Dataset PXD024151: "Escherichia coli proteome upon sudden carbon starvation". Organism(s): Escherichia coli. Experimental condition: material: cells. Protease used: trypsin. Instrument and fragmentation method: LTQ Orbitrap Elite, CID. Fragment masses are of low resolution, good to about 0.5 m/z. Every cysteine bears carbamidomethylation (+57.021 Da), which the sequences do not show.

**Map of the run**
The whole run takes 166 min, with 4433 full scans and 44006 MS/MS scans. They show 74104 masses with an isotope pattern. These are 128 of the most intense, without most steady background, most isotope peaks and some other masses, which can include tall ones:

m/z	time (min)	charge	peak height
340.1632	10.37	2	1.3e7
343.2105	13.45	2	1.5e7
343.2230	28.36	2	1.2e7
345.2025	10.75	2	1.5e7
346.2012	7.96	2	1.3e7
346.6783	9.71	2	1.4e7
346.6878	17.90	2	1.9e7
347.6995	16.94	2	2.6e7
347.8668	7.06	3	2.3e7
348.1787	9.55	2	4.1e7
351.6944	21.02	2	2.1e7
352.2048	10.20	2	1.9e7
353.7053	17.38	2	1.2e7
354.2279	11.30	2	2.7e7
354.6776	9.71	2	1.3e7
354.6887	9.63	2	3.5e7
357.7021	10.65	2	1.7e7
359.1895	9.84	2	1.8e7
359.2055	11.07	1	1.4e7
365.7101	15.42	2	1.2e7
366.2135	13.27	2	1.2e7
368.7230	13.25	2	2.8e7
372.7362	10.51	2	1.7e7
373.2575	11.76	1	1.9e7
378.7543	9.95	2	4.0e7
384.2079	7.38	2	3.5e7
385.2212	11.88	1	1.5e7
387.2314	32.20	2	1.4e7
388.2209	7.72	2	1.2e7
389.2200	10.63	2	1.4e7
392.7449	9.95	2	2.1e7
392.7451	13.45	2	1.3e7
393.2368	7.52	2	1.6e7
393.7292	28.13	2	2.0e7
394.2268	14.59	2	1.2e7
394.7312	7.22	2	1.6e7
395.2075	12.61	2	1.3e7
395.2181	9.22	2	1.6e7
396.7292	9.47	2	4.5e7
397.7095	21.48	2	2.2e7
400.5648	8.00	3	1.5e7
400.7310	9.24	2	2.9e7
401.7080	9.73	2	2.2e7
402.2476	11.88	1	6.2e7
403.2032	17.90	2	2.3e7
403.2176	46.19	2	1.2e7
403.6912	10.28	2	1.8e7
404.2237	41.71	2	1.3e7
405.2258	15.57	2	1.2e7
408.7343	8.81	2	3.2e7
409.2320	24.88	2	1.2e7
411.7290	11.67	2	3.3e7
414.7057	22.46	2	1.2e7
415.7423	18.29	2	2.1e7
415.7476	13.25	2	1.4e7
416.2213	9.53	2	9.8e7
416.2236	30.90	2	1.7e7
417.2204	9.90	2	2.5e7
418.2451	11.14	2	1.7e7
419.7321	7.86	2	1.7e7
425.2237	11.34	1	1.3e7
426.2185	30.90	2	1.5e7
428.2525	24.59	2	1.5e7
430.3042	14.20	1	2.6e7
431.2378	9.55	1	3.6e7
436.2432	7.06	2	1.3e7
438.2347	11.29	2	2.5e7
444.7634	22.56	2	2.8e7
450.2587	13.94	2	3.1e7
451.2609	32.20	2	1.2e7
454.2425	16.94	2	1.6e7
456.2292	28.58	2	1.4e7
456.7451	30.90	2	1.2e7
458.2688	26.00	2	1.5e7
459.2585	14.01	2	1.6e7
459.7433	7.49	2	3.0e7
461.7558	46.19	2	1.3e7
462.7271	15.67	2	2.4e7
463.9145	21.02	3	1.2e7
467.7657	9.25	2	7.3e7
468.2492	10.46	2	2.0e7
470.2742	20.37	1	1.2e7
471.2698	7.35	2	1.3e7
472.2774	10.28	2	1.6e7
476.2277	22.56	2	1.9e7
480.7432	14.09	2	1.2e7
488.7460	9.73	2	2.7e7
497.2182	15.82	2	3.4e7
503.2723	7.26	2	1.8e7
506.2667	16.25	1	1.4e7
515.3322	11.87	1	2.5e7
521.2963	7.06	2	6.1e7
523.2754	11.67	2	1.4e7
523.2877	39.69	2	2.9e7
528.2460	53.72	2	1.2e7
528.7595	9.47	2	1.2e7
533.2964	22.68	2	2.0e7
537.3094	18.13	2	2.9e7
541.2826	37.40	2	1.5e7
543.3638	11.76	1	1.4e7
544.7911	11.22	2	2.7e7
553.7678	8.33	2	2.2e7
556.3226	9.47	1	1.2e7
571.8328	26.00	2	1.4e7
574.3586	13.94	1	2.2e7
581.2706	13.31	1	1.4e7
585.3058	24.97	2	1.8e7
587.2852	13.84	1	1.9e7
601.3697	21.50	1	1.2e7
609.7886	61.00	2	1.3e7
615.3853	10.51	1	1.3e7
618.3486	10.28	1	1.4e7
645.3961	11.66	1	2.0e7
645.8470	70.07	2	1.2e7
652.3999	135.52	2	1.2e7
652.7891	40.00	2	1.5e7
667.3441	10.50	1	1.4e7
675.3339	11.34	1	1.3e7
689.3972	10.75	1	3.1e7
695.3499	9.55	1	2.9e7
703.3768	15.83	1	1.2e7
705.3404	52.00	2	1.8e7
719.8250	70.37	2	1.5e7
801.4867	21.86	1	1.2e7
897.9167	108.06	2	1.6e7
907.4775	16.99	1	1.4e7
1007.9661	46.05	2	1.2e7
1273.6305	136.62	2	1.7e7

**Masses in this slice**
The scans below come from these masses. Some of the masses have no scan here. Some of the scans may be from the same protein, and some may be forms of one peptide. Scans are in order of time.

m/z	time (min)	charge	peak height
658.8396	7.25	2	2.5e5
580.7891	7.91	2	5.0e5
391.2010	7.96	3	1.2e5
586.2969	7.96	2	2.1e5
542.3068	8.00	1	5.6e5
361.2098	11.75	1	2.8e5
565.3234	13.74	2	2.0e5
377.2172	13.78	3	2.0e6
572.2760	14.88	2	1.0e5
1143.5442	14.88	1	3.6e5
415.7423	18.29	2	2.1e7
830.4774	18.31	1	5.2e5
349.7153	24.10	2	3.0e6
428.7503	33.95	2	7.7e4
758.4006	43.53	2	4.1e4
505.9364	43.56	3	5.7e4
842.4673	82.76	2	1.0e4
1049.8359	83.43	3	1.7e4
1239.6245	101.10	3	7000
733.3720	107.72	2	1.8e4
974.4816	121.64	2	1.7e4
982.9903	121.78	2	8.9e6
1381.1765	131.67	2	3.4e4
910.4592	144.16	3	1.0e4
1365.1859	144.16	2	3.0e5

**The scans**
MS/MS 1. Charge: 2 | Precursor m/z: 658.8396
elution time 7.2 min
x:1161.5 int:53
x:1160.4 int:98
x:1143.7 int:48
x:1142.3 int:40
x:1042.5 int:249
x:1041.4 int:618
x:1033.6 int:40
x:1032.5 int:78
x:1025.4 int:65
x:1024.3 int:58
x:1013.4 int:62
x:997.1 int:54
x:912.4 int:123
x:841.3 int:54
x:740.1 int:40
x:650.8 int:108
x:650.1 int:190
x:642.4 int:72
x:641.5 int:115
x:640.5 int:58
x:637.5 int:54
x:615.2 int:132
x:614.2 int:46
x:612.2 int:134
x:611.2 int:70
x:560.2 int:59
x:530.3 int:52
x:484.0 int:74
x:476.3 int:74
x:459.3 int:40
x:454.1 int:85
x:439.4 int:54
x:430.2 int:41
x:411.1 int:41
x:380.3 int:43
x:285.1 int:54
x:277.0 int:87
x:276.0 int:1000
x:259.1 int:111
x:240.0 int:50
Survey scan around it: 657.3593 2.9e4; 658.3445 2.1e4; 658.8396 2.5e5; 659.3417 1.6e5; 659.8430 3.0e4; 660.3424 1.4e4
Candidate: RQAQQQTAETR [0.99]
From: Ribonuclease E (rne, P21513)
Assigned peaks: 276.0 y2 | 476.3 y4 | 1032.5 y9 | 1160.4 y10 | 285.1 b2 | 484.0 b4 | 612.2 b5 | 841.3 b7 | 912.4 b8 | 1041.4 b9 | 259.1 y2-NH3 | 560.2 y5-NH3 | 1024.3 b9-NH3 | 1013.4 a9 | 1033.6 y9 M+1 | 1042.5 b9 M+1 | 1161.5 y10 M+1

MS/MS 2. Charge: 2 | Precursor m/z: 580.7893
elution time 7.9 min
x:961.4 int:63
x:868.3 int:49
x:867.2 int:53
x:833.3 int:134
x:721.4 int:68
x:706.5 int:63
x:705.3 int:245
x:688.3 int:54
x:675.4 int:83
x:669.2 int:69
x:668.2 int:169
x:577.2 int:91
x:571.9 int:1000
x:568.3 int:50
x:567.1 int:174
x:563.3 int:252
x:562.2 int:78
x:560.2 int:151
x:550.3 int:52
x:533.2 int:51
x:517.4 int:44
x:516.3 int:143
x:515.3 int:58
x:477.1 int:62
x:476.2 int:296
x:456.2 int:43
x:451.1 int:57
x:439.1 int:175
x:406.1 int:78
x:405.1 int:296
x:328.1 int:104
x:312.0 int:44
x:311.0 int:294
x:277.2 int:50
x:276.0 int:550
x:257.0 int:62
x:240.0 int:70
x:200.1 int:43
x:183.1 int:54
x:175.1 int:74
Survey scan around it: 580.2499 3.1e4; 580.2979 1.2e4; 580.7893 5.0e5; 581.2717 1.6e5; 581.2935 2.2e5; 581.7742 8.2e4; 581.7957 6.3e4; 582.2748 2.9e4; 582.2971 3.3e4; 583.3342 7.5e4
Against scan 1, this peptide measures about 156.10 Da lighter. The peaks in common include that scan's y2 and y4. Shifted by that mass: scan 1's b4 to 328.1 (b3 here), b5 to 456.2 (b4 here).
Candidate: QAQQQTAETR [0.99]
From: Ribonuclease E (rne, P21513)
Assigned peaks: 175.1 y1 | 276.0 y2 | 405.1 y3 | 476.2 y4 | 577.2 y5 | 705.3 y6 | 833.3 y7 | 961.4 y8 | 200.1 b2 | 328.1 b3 | 456.2 b4 | 560.2 y5-NH3 | 688.3 y6-NH3 | 183.1 b2-NH3 | 311.0 b3-NH3 | 439.1 b4-NH3 | 567.1 b5-NH3 | 668.2 b6-NH3 | 571.9 prec-H2O++ | 406.1 y3 M+1 | 477.1 y4 M+1 | 568.3 b5-NH3 M+1 | 669.2 b6-NH3 M+1

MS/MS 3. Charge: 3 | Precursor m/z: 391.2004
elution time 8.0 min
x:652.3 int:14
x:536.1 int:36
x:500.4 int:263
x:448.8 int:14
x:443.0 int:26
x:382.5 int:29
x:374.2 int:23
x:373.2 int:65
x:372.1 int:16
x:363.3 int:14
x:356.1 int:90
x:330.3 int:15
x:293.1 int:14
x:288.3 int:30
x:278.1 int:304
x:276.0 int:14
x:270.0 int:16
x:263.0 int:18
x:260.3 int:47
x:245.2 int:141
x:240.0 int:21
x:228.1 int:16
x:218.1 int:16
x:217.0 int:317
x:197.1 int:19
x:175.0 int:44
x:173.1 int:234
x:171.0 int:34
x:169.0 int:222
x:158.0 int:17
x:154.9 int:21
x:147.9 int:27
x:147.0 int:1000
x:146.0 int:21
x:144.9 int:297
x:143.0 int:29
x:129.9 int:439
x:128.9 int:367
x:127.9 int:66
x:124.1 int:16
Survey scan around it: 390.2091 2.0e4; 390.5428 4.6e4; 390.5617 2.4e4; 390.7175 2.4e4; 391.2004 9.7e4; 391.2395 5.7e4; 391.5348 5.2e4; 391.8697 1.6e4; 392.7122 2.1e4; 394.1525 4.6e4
Candidate: TADEQQAPRR [0.90]
From: Ribonuclease E (rne, P21513)
Assigned peaks: 175.0 y1 | 443.0 y7++ | 500.4 y8++ | 536.1 y9++ | 173.1 b2 | 288.3 b3 | 260.3 a3 | 144.9 a2 or b3++

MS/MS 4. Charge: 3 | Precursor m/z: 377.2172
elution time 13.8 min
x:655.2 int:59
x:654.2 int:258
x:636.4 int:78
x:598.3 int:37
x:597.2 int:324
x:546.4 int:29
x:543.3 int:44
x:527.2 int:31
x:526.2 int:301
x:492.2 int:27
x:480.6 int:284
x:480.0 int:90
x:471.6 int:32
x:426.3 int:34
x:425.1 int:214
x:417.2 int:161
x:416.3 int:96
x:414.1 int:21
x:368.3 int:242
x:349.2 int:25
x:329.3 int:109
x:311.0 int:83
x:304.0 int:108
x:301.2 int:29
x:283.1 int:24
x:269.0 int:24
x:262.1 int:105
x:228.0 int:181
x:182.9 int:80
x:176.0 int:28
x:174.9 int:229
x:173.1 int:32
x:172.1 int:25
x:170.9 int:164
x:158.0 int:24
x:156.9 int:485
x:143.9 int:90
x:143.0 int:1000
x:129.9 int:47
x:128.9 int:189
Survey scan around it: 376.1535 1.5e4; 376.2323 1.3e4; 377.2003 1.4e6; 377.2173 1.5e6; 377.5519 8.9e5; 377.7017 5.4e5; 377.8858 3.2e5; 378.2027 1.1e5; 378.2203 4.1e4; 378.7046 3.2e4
Candidate: GIKREEIER [0.90]
From: Elongation factor Tu (tufA, P0A6N3)
Assigned peaks: 174.9 y1 | 304.0 y2 | 417.2 y3 | 416.3 y6++ | 480.6 y7++ | 170.9 b2 | 228.0 b4++ | 156.9 y1-H2O | 329.3 y5-H2O++ | 143.0 a2

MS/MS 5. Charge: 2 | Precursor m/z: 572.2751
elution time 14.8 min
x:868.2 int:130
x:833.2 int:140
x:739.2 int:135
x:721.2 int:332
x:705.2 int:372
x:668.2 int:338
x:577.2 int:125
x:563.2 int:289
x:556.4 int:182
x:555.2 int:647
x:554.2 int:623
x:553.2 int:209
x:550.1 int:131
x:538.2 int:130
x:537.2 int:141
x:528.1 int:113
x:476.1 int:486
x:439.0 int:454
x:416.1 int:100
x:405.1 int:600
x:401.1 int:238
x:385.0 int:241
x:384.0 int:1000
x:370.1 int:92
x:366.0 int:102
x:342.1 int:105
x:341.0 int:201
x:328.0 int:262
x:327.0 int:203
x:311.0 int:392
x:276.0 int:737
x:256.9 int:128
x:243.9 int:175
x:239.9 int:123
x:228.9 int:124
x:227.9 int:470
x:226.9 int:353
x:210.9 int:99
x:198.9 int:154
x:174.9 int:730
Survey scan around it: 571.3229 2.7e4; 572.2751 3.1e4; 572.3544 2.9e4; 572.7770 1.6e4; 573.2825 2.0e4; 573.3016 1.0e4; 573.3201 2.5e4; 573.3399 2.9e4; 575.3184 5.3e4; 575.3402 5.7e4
Compared with scan 2, this peptide measures about 17.03 Da lighter. Recurring here: that scan's y1, y2, y3, y4, y5, y6 and y7. Moved by the same mass: scan 2's b3 to 311.0, b4 to 439.0.
Candidate: [Gln->pyro-Glu]-QAQQQTAETR [0.99]
From: Ribonuclease E (rne, P21513)
Assigned peaks: 174.9 y1 | 276.0 y2 | 405.1 y3 | 476.1 y4 | 577.2 y5 | 705.2 y6 | 833.2 y7 | 311.0 b3 | 439.0 b4 | 668.2 b6 | 739.2 b7 | 868.2 b8 | 550.1 b5-NH3 | 721.2 b7-H2O | 563.2 prec-H2O++

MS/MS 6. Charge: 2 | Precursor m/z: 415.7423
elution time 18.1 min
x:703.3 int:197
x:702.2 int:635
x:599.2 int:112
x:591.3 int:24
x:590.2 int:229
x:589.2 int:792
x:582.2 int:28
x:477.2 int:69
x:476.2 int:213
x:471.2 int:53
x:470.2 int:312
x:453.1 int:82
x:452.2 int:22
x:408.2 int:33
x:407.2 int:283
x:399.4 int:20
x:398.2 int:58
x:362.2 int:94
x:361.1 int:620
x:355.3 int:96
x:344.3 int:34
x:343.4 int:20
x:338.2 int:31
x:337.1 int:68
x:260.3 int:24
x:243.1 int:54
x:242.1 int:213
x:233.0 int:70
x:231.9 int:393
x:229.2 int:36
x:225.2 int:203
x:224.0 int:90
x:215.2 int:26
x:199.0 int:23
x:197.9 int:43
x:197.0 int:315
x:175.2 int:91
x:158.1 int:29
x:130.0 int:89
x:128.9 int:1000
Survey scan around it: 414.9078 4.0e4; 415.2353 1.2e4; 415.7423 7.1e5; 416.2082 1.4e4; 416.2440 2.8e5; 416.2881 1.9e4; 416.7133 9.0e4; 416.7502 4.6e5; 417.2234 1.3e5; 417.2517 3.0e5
Candidate: KLLDEGR [0.99]
From: Elongation factor Tu (tufA, P0A6N3)
Assigned peaks: 175.2 y1 | 231.9 y2 | 361.1 y3 | 476.2 y4 | 589.2 y5 | 702.2 y6 | 242.1 b2 | 355.3 b3 | 470.2 b4 | 599.2 b5 | 224.0 b2-H2O | 225.2 b2-NH3 | 337.1 b3-H2O | 452.2 b4-H2O | 582.2 b5-NH3 | 362.2 y3 M+1 | 471.2 b4 M+1 | 477.2 y4 M+1 | 590.2 y5 M+1 | 703.3 y6 M+1

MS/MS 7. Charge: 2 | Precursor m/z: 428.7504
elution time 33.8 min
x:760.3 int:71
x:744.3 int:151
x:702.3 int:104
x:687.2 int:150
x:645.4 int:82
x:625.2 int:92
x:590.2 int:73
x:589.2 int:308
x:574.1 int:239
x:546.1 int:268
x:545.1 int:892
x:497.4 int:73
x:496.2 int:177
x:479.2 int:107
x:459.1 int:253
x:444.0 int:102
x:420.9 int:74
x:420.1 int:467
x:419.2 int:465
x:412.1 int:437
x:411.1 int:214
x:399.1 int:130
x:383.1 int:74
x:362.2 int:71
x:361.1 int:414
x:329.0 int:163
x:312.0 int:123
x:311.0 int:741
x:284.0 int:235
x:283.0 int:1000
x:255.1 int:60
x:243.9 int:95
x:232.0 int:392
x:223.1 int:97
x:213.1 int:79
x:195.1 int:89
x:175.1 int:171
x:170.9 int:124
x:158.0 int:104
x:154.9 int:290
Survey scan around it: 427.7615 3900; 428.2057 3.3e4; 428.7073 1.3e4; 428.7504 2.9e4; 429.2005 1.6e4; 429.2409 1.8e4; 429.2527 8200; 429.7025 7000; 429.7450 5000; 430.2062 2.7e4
Relative to scan 6, the neutral mass is about 26.02 Da heavier. The peaks in common include that scan's y1, y2, y3, y5 and y6. Shifted by that mass: scan 6's b4 to 496.2, b5 to 625.2.
Candidate: [Delta:H(2)C(2)]-KLLDEGR [0.90]
From: Elongation factor Tu (tufA, P0A6N3)
Assigned peaks: 175.1 y1 | 232.0 y2 | 361.1 y3 | 589.2 y5 | 702.3 y6 | 154.9 b1 | 496.2 b4 | 625.2 b5 | 158.0 y1-NH3 | 459.1 y4-NH3 | 479.2 b4-NH3 | 420.1 prec-H2O++ | 362.2 y3 M+1 | 497.4 b4 M+1 | 590.2 y5 M+1

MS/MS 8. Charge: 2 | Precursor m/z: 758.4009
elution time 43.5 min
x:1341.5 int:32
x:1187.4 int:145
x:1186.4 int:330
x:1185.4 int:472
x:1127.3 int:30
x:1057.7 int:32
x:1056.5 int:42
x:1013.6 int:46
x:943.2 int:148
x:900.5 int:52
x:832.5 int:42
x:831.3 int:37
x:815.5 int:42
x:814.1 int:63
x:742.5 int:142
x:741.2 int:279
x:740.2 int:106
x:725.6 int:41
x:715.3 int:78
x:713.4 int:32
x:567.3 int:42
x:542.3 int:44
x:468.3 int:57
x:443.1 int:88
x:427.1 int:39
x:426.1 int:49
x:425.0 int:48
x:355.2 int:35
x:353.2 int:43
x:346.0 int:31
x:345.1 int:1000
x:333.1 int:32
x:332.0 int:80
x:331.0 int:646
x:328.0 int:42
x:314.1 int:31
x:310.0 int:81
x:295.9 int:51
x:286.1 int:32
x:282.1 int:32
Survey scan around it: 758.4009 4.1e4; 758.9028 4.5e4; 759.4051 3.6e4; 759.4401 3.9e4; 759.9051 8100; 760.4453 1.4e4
Candidate: SAVNAIETRQDGVR [0.90]
From: Ribonuclease E (rne, P21513)
Assigned peaks: 331.0 y3 | 831.3 y7 | 443.1 b5 | 1185.4 b11 | 1341.5 b13 | 314.1 y3-NH3 | 713.4 y6-NH3 | 814.1 y7-NH3 | 943.2 y8-NH3 | 1056.5 y9-NH3 | 1127.3 y10-NH3 | 355.2 b4-NH3 | 425.0 b5-H2O | 426.1 b5-NH3 | 1057.7 y9-NH3 M+1 | 1186.4 b11 M+1

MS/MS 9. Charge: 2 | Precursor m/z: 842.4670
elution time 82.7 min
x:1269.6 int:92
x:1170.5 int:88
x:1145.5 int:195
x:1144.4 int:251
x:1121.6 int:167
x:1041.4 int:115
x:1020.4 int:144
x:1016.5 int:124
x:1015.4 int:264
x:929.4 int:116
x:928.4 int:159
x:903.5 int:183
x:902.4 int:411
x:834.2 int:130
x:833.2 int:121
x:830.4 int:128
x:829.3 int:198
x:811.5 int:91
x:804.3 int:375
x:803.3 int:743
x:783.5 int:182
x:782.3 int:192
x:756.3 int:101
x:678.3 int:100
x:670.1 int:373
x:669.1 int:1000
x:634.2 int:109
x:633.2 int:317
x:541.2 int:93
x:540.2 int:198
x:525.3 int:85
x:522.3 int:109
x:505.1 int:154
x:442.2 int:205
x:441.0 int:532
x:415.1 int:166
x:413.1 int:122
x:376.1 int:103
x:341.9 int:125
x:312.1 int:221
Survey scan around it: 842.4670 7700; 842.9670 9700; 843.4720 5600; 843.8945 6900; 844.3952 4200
Candidate: [Delta:H(2)C(2)]-VGEEVEIVGIKETQK [0.85]
From: Elongation factor Tu (tufA, P0A6N3)
Assigned peaks: 376.1 y3 | 505.1 y4 | 633.2 y5 | 803.3 y7 | 902.4 y8 | 1015.4 y9 | 1144.4 y10 | 312.1 b3 | 441.0 b4 | 540.2 b5 | 669.1 b6 | 782.3 b7 | 413.1 a4 | 833.2 prec-H2O++ | 442.2 b4 M+1 | 541.2 b5 M+1 | 634.2 y5 M+1 | 670.1 b6 M+1 | 804.3 y7 M+1 | 903.5 y8 M+1 | 1016.5 y9 M+1 | 1145.5 y10 M+1

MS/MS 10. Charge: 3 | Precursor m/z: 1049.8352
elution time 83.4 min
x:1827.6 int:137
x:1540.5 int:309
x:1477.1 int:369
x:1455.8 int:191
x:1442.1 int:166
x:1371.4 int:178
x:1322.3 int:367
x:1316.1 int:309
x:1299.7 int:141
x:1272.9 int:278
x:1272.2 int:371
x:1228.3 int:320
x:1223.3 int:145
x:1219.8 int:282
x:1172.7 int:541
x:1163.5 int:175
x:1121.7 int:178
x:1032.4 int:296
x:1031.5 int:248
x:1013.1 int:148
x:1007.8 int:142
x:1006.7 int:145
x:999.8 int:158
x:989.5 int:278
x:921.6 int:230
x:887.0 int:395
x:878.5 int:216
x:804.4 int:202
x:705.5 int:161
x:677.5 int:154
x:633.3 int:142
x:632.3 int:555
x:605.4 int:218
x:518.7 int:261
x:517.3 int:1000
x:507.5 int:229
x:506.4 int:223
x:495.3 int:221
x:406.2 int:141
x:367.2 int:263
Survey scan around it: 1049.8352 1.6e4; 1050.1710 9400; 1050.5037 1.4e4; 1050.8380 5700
Candidate: VPLPVVAQTAPEQQEENNADNRDN[Deamidated]GGMPR [0.85]
From: Ribonuclease E (rne, P21513)
Assigned peaks: 517.3 y5 | 632.3 y6 | 1172.7 y21++ | 1272.2 y23++ | 1371.4 y25++ | 506.4 b5 | 605.4 b6 | 804.4 b8 | 1316.1 b24++ | 1163.5 y21-H2O++ | 999.8 b19-H2O++ | 633.3 y6 M+1

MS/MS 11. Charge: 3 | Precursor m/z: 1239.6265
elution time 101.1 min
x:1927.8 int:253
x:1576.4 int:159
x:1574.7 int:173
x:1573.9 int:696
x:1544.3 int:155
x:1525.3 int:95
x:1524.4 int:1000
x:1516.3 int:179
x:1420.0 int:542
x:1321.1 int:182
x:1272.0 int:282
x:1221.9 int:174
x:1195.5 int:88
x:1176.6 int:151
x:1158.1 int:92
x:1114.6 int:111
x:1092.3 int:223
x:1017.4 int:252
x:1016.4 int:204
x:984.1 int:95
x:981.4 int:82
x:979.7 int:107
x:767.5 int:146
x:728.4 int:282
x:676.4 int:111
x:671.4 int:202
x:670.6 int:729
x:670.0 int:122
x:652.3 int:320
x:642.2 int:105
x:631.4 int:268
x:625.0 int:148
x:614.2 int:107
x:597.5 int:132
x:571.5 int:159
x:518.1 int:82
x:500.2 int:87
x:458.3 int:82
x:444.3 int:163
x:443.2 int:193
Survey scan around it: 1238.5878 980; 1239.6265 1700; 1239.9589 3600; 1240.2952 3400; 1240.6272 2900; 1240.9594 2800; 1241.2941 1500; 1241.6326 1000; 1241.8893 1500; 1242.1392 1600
Candidate: TELVKVPLPVVAQTAPEQQEENNADNRDNGGMPR [0.60]
From: Ribonuclease E (rne, P21513), if the peptide is right
Assigned peaks: 631.4 y6 | 1016.4 y9 | 1272.0 y23++ | 1321.1 y24++ | 1524.4 y28++ | 1573.9 y29++ | 1092.3 y30+++ | 571.5 b5 | 670.6 b6 | 767.5 b7 | 500.2 y5-NH3 | 614.2 y6-NH3 | 728.4 y7-H2O | 1114.6 y10-NH3 | 1927.8 y17-NH3 | 652.3 b6-H2O

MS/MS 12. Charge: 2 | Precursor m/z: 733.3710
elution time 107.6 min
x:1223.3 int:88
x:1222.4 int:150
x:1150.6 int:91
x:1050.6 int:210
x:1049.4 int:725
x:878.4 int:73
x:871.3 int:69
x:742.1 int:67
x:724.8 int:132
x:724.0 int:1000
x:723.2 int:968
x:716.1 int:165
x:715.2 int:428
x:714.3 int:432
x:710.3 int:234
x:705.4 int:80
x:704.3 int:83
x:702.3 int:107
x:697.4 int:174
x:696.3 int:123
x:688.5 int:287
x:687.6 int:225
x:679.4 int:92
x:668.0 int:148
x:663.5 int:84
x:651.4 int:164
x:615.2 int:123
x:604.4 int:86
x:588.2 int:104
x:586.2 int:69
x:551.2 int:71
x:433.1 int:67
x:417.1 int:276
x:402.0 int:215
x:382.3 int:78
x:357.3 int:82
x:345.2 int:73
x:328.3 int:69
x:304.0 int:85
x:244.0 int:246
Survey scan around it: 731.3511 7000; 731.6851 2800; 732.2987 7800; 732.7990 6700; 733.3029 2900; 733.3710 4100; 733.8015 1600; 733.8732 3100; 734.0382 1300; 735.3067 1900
Candidate: GEETPTLSYMLPK [0.99]
From: Ribonuclease E (rne, P21513)
Assigned peaks: 244.0 y2 | 357.3 y3 | 651.4 y5 | 1049.4 y9 | 1150.6 y10 | 417.1 b4 | 615.2 b6 | 1222.4 b11 | 710.3 b7-H2O | 724.0 prec-H2O++ | 1050.6 y9 M+1 | 1223.3 b11 M+1

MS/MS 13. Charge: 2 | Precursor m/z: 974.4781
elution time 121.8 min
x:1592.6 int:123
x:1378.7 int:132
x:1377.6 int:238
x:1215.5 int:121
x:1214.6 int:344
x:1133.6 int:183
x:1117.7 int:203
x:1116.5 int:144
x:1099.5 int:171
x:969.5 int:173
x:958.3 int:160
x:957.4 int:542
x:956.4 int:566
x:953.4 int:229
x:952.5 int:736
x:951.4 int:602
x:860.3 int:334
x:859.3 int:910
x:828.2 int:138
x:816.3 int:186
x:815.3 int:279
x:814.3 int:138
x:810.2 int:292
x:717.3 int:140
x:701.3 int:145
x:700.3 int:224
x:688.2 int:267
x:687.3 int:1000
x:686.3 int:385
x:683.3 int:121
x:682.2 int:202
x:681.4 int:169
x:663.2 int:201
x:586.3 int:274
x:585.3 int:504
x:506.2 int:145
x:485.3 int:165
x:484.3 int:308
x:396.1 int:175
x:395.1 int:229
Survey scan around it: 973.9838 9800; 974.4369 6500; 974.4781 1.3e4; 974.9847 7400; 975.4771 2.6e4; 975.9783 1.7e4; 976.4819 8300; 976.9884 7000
Candidate: ELLSQ[Ammonia-loss]YDFPGDDTPIVR [0.35]
From: Elongation factor Tu (tufA, P0A6N3), if the peptide is right
Assigned peaks: 484.3 y4 | 585.3 y5 | 815.3 y7 | 969.5 y9 | 1116.5 y10 | 1592.6 y14 | 717.3 b6 | 952.5 y9-NH3 | 1099.5 y10-NH3 | 1214.6 y11-NH3 | 1377.6 y12-NH3 | 814.3 b7-H2O | 700.3 y6 or b6-NH3 | 951.4 a8 or y9-H2O | 816.3 y7 M+1 | 953.4 y9-NH3 M+1 | 1215.5 y11-NH3 M+1 | 1378.7 y12-NH3 M+1

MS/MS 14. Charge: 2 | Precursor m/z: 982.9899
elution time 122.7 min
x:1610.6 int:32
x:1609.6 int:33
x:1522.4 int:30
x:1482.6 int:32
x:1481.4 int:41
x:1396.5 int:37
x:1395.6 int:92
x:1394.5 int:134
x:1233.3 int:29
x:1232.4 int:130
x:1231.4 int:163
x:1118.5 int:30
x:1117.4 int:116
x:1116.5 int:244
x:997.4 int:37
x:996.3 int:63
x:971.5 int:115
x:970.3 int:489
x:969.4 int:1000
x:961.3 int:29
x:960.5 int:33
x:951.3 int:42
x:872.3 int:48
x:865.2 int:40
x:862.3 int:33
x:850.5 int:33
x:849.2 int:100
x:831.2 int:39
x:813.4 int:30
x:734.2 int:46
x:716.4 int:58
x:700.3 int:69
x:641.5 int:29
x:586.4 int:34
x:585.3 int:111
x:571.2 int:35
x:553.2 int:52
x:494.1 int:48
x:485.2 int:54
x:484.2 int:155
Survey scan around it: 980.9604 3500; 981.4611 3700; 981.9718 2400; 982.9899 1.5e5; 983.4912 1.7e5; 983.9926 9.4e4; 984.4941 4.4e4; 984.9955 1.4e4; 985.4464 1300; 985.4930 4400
Candidate: ELLSQYDFPGDDTPIVR [0.99]
From: Elongation factor Tu (tufA, P0A6N3)
Assigned peaks: 484.2 y4 | 585.3 y5 | 700.3 y6 | 872.3 y8 | 969.4 y9 | 1116.5 y10 | 1231.4 y11 | 1394.5 y12 | 1609.6 y14 | 571.2 b5 | 734.2 b6 | 849.2 b7 | 996.3 b8 | 1481.4 b13 | 951.3 y9-H2O | 553.2 b5-H2O | 716.4 b6-H2O | 831.2 b7-H2O | 586.4 y5 M+1 | 970.3 y9 M+1 | 997.4 b8 M+1 | 1117.4 y10 M+1 | 1232.4 y11 M+1 | 1395.6 y12 M+1 | 1610.6 y14 M+1

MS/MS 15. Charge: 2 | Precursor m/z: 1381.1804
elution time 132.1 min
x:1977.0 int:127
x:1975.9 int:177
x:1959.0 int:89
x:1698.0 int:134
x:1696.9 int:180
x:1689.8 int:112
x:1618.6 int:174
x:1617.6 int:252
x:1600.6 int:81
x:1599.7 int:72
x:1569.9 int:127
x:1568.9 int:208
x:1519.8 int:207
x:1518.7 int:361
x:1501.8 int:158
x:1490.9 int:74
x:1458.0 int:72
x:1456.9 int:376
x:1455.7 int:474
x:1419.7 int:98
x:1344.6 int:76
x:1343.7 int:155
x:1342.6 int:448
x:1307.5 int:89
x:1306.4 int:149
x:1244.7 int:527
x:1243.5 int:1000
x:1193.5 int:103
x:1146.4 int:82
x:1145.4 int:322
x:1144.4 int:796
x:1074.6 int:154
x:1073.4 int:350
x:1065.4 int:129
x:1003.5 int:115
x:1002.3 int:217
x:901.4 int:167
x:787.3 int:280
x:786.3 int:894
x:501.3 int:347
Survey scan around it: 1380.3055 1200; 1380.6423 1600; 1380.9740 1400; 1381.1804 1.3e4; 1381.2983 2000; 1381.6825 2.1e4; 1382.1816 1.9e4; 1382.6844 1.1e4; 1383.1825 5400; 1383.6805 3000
Candidate: NM[Oxidation]ITGAAQM[Oxidation]DGAILVVAATDGPMPQTR [0.90]
From: Elongation factor Tu (tufA, P0A6N3)
Assigned peaks: 501.3 y4 | 786.3 y7 | 901.4 y8 | 1002.3 y9 | 1073.4 y10 | 1144.4 y11 | 1243.5 y12 | 1342.6 y13 | 1455.7 y14 | 1568.9 y15 | 1696.9 y17 | 1959.0 y19 | 1065.4 b10 | 1193.5 b12 | 1306.4 b13 | 1419.7 b14 | 1518.7 b15 | 1975.9 b20 | 1501.8 b15-NH3 | 1599.7 b16-H2O | 1600.6 b16-NH3 | 1490.9 a15 | 787.3 y7 M+1 | 1003.5 y9 M+1 | 1145.4 y11 M+1 | 1307.5 b13 M+1 | 1343.7 y13 M+1 | 1456.9 y14 M+1 | 1519.8 b15 M+1 | 1569.9 y15 M+1 | 1698.0 y17 M+1 | 1977.0 b20 M+1

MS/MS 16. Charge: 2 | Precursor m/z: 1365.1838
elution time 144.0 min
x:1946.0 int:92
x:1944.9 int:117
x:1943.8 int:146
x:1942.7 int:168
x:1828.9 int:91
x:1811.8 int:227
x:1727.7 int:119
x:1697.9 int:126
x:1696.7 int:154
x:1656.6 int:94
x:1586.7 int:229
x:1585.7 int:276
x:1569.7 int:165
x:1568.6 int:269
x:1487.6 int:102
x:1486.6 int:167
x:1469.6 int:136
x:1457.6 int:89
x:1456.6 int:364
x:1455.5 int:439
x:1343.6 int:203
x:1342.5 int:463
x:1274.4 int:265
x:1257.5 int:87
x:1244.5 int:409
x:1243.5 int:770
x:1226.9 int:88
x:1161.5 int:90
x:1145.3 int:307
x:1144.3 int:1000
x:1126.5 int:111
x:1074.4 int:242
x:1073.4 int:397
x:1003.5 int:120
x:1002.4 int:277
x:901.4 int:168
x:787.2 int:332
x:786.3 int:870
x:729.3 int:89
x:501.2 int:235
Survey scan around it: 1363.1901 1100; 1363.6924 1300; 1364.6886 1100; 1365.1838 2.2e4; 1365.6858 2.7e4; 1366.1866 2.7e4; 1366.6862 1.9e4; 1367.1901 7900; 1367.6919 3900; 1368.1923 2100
Against scan 15, the neutral mass is about 31.99 Da lighter. Shared peaks include scan 15's y8, y9, y10, y11, y12, y13, y14 and y17. Moved by the same mass: that scan's b12 to 1161.5, b13 to 1274.4, b15 to 1486.6.
Candidate: NMITGAAQMDGAILVVAATDGPMPQTR [0.99]
From: Elongation factor Tu (tufA, P0A6N3)
Assigned peaks: 501.2 y4 | 729.3 y6 | 786.3 y7 | 901.4 y8 | 1002.4 y9 | 1073.4 y10 | 1144.3 y11 | 1243.5 y12 | 1342.5 y13 | 1455.5 y14 | 1696.7 y17 | 1811.8 y18 | 1942.7 y19 | 1161.5 b12 | 1274.4 b13 | 1486.6 b15 | 1585.7 b16 | 1656.6 b17 | 1727.7 b18 | 1828.9 b19 | 1257.5 b13-NH3 | 1469.6 b15-NH3 | 1126.5 y23-H2O++ or y11-H2O | 1568.6 y15 or b16-NH3 | 1003.5 y9 M+1 | 1074.4 y10 M+1 | 1145.3 y11 M+1 | 1244.5 y12 M+1 | 1343.6 y13 M+1 | 1456.6 y14 M+1 | 1487.6 b15 M+1 | 1586.7 b16 M+1

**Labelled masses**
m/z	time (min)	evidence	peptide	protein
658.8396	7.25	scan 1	RQAQQQTAETR	rne
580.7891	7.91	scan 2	QAQQQTAETR	rne
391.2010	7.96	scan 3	TADEQQAPRR	rne
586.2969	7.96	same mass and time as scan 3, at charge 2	TADEQQAPRR	rne
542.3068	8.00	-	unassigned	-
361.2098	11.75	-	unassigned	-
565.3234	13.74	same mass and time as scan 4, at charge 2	GIKREEIER	tufA
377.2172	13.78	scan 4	GIKREEIER	tufA
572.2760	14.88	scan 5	[Gln->pyro-Glu]-QAQQQTAETR	rne
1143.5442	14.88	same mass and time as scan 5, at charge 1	[Gln->pyro-Glu]-QAQQQTAETR	rne
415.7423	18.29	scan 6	KLLDEGR	tufA
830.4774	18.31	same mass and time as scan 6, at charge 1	KLLDEGR	tufA
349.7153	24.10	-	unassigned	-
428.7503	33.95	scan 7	[Delta:H(2)C(2)]-KLLDEGR	tufA
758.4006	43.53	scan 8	SAVNAIETRQDGVR	rne
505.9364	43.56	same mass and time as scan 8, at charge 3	SAVNAIETRQDGVR	rne
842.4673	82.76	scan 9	[Delta:H(2)C(2)]-VGEEVEIVGIKETQK	tufA
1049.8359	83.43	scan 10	VPLPVVAQTAPEQQEENNADNRDN[Deamidated]GGMPR	rne
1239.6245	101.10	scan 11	TELVKVPLPVVAQTAPEQQEENNADNRDNGGMPR (uncertain)	rne, if the peptide is right
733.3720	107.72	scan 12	GEETPTLSYMLPK	rne
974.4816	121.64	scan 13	ELLSQ[Ammonia-loss]YDFPGDDTPIVR (only a guess)	tufA, if the peptide is right
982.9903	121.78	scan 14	ELLSQYDFPGDDTPIVR	tufA
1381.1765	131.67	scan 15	NM[Oxidation]ITGAAQM[Oxidation]DGAILVVAATDGPMPQTR	tufA
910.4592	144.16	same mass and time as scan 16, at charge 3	NMITGAAQMDGAILVVAATDGPMPQTR	tufA
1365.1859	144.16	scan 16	NMITGAAQMDGAILVVAATDGPMPQTR	tufA

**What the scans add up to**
- Scans 1, 2, 3, 5, 8, 10 and 12: 6 peptides of Ribonuclease E (rne, P21513). These scans cover residues 457-470, 492-504, 644-654, 668-677 and 768-796 of its 1061 residues. Scan 11 may belong here too.
- Scans 4, 6, 7, 9, 14, 15 and 16: 5 peptides of Elongation factor Tu (tufA, P0A6N3). These scans cover residues 91-117, 156-172, 239-253, 264-270 and 281-289 of its 394 residues. Scan 13 may belong here too.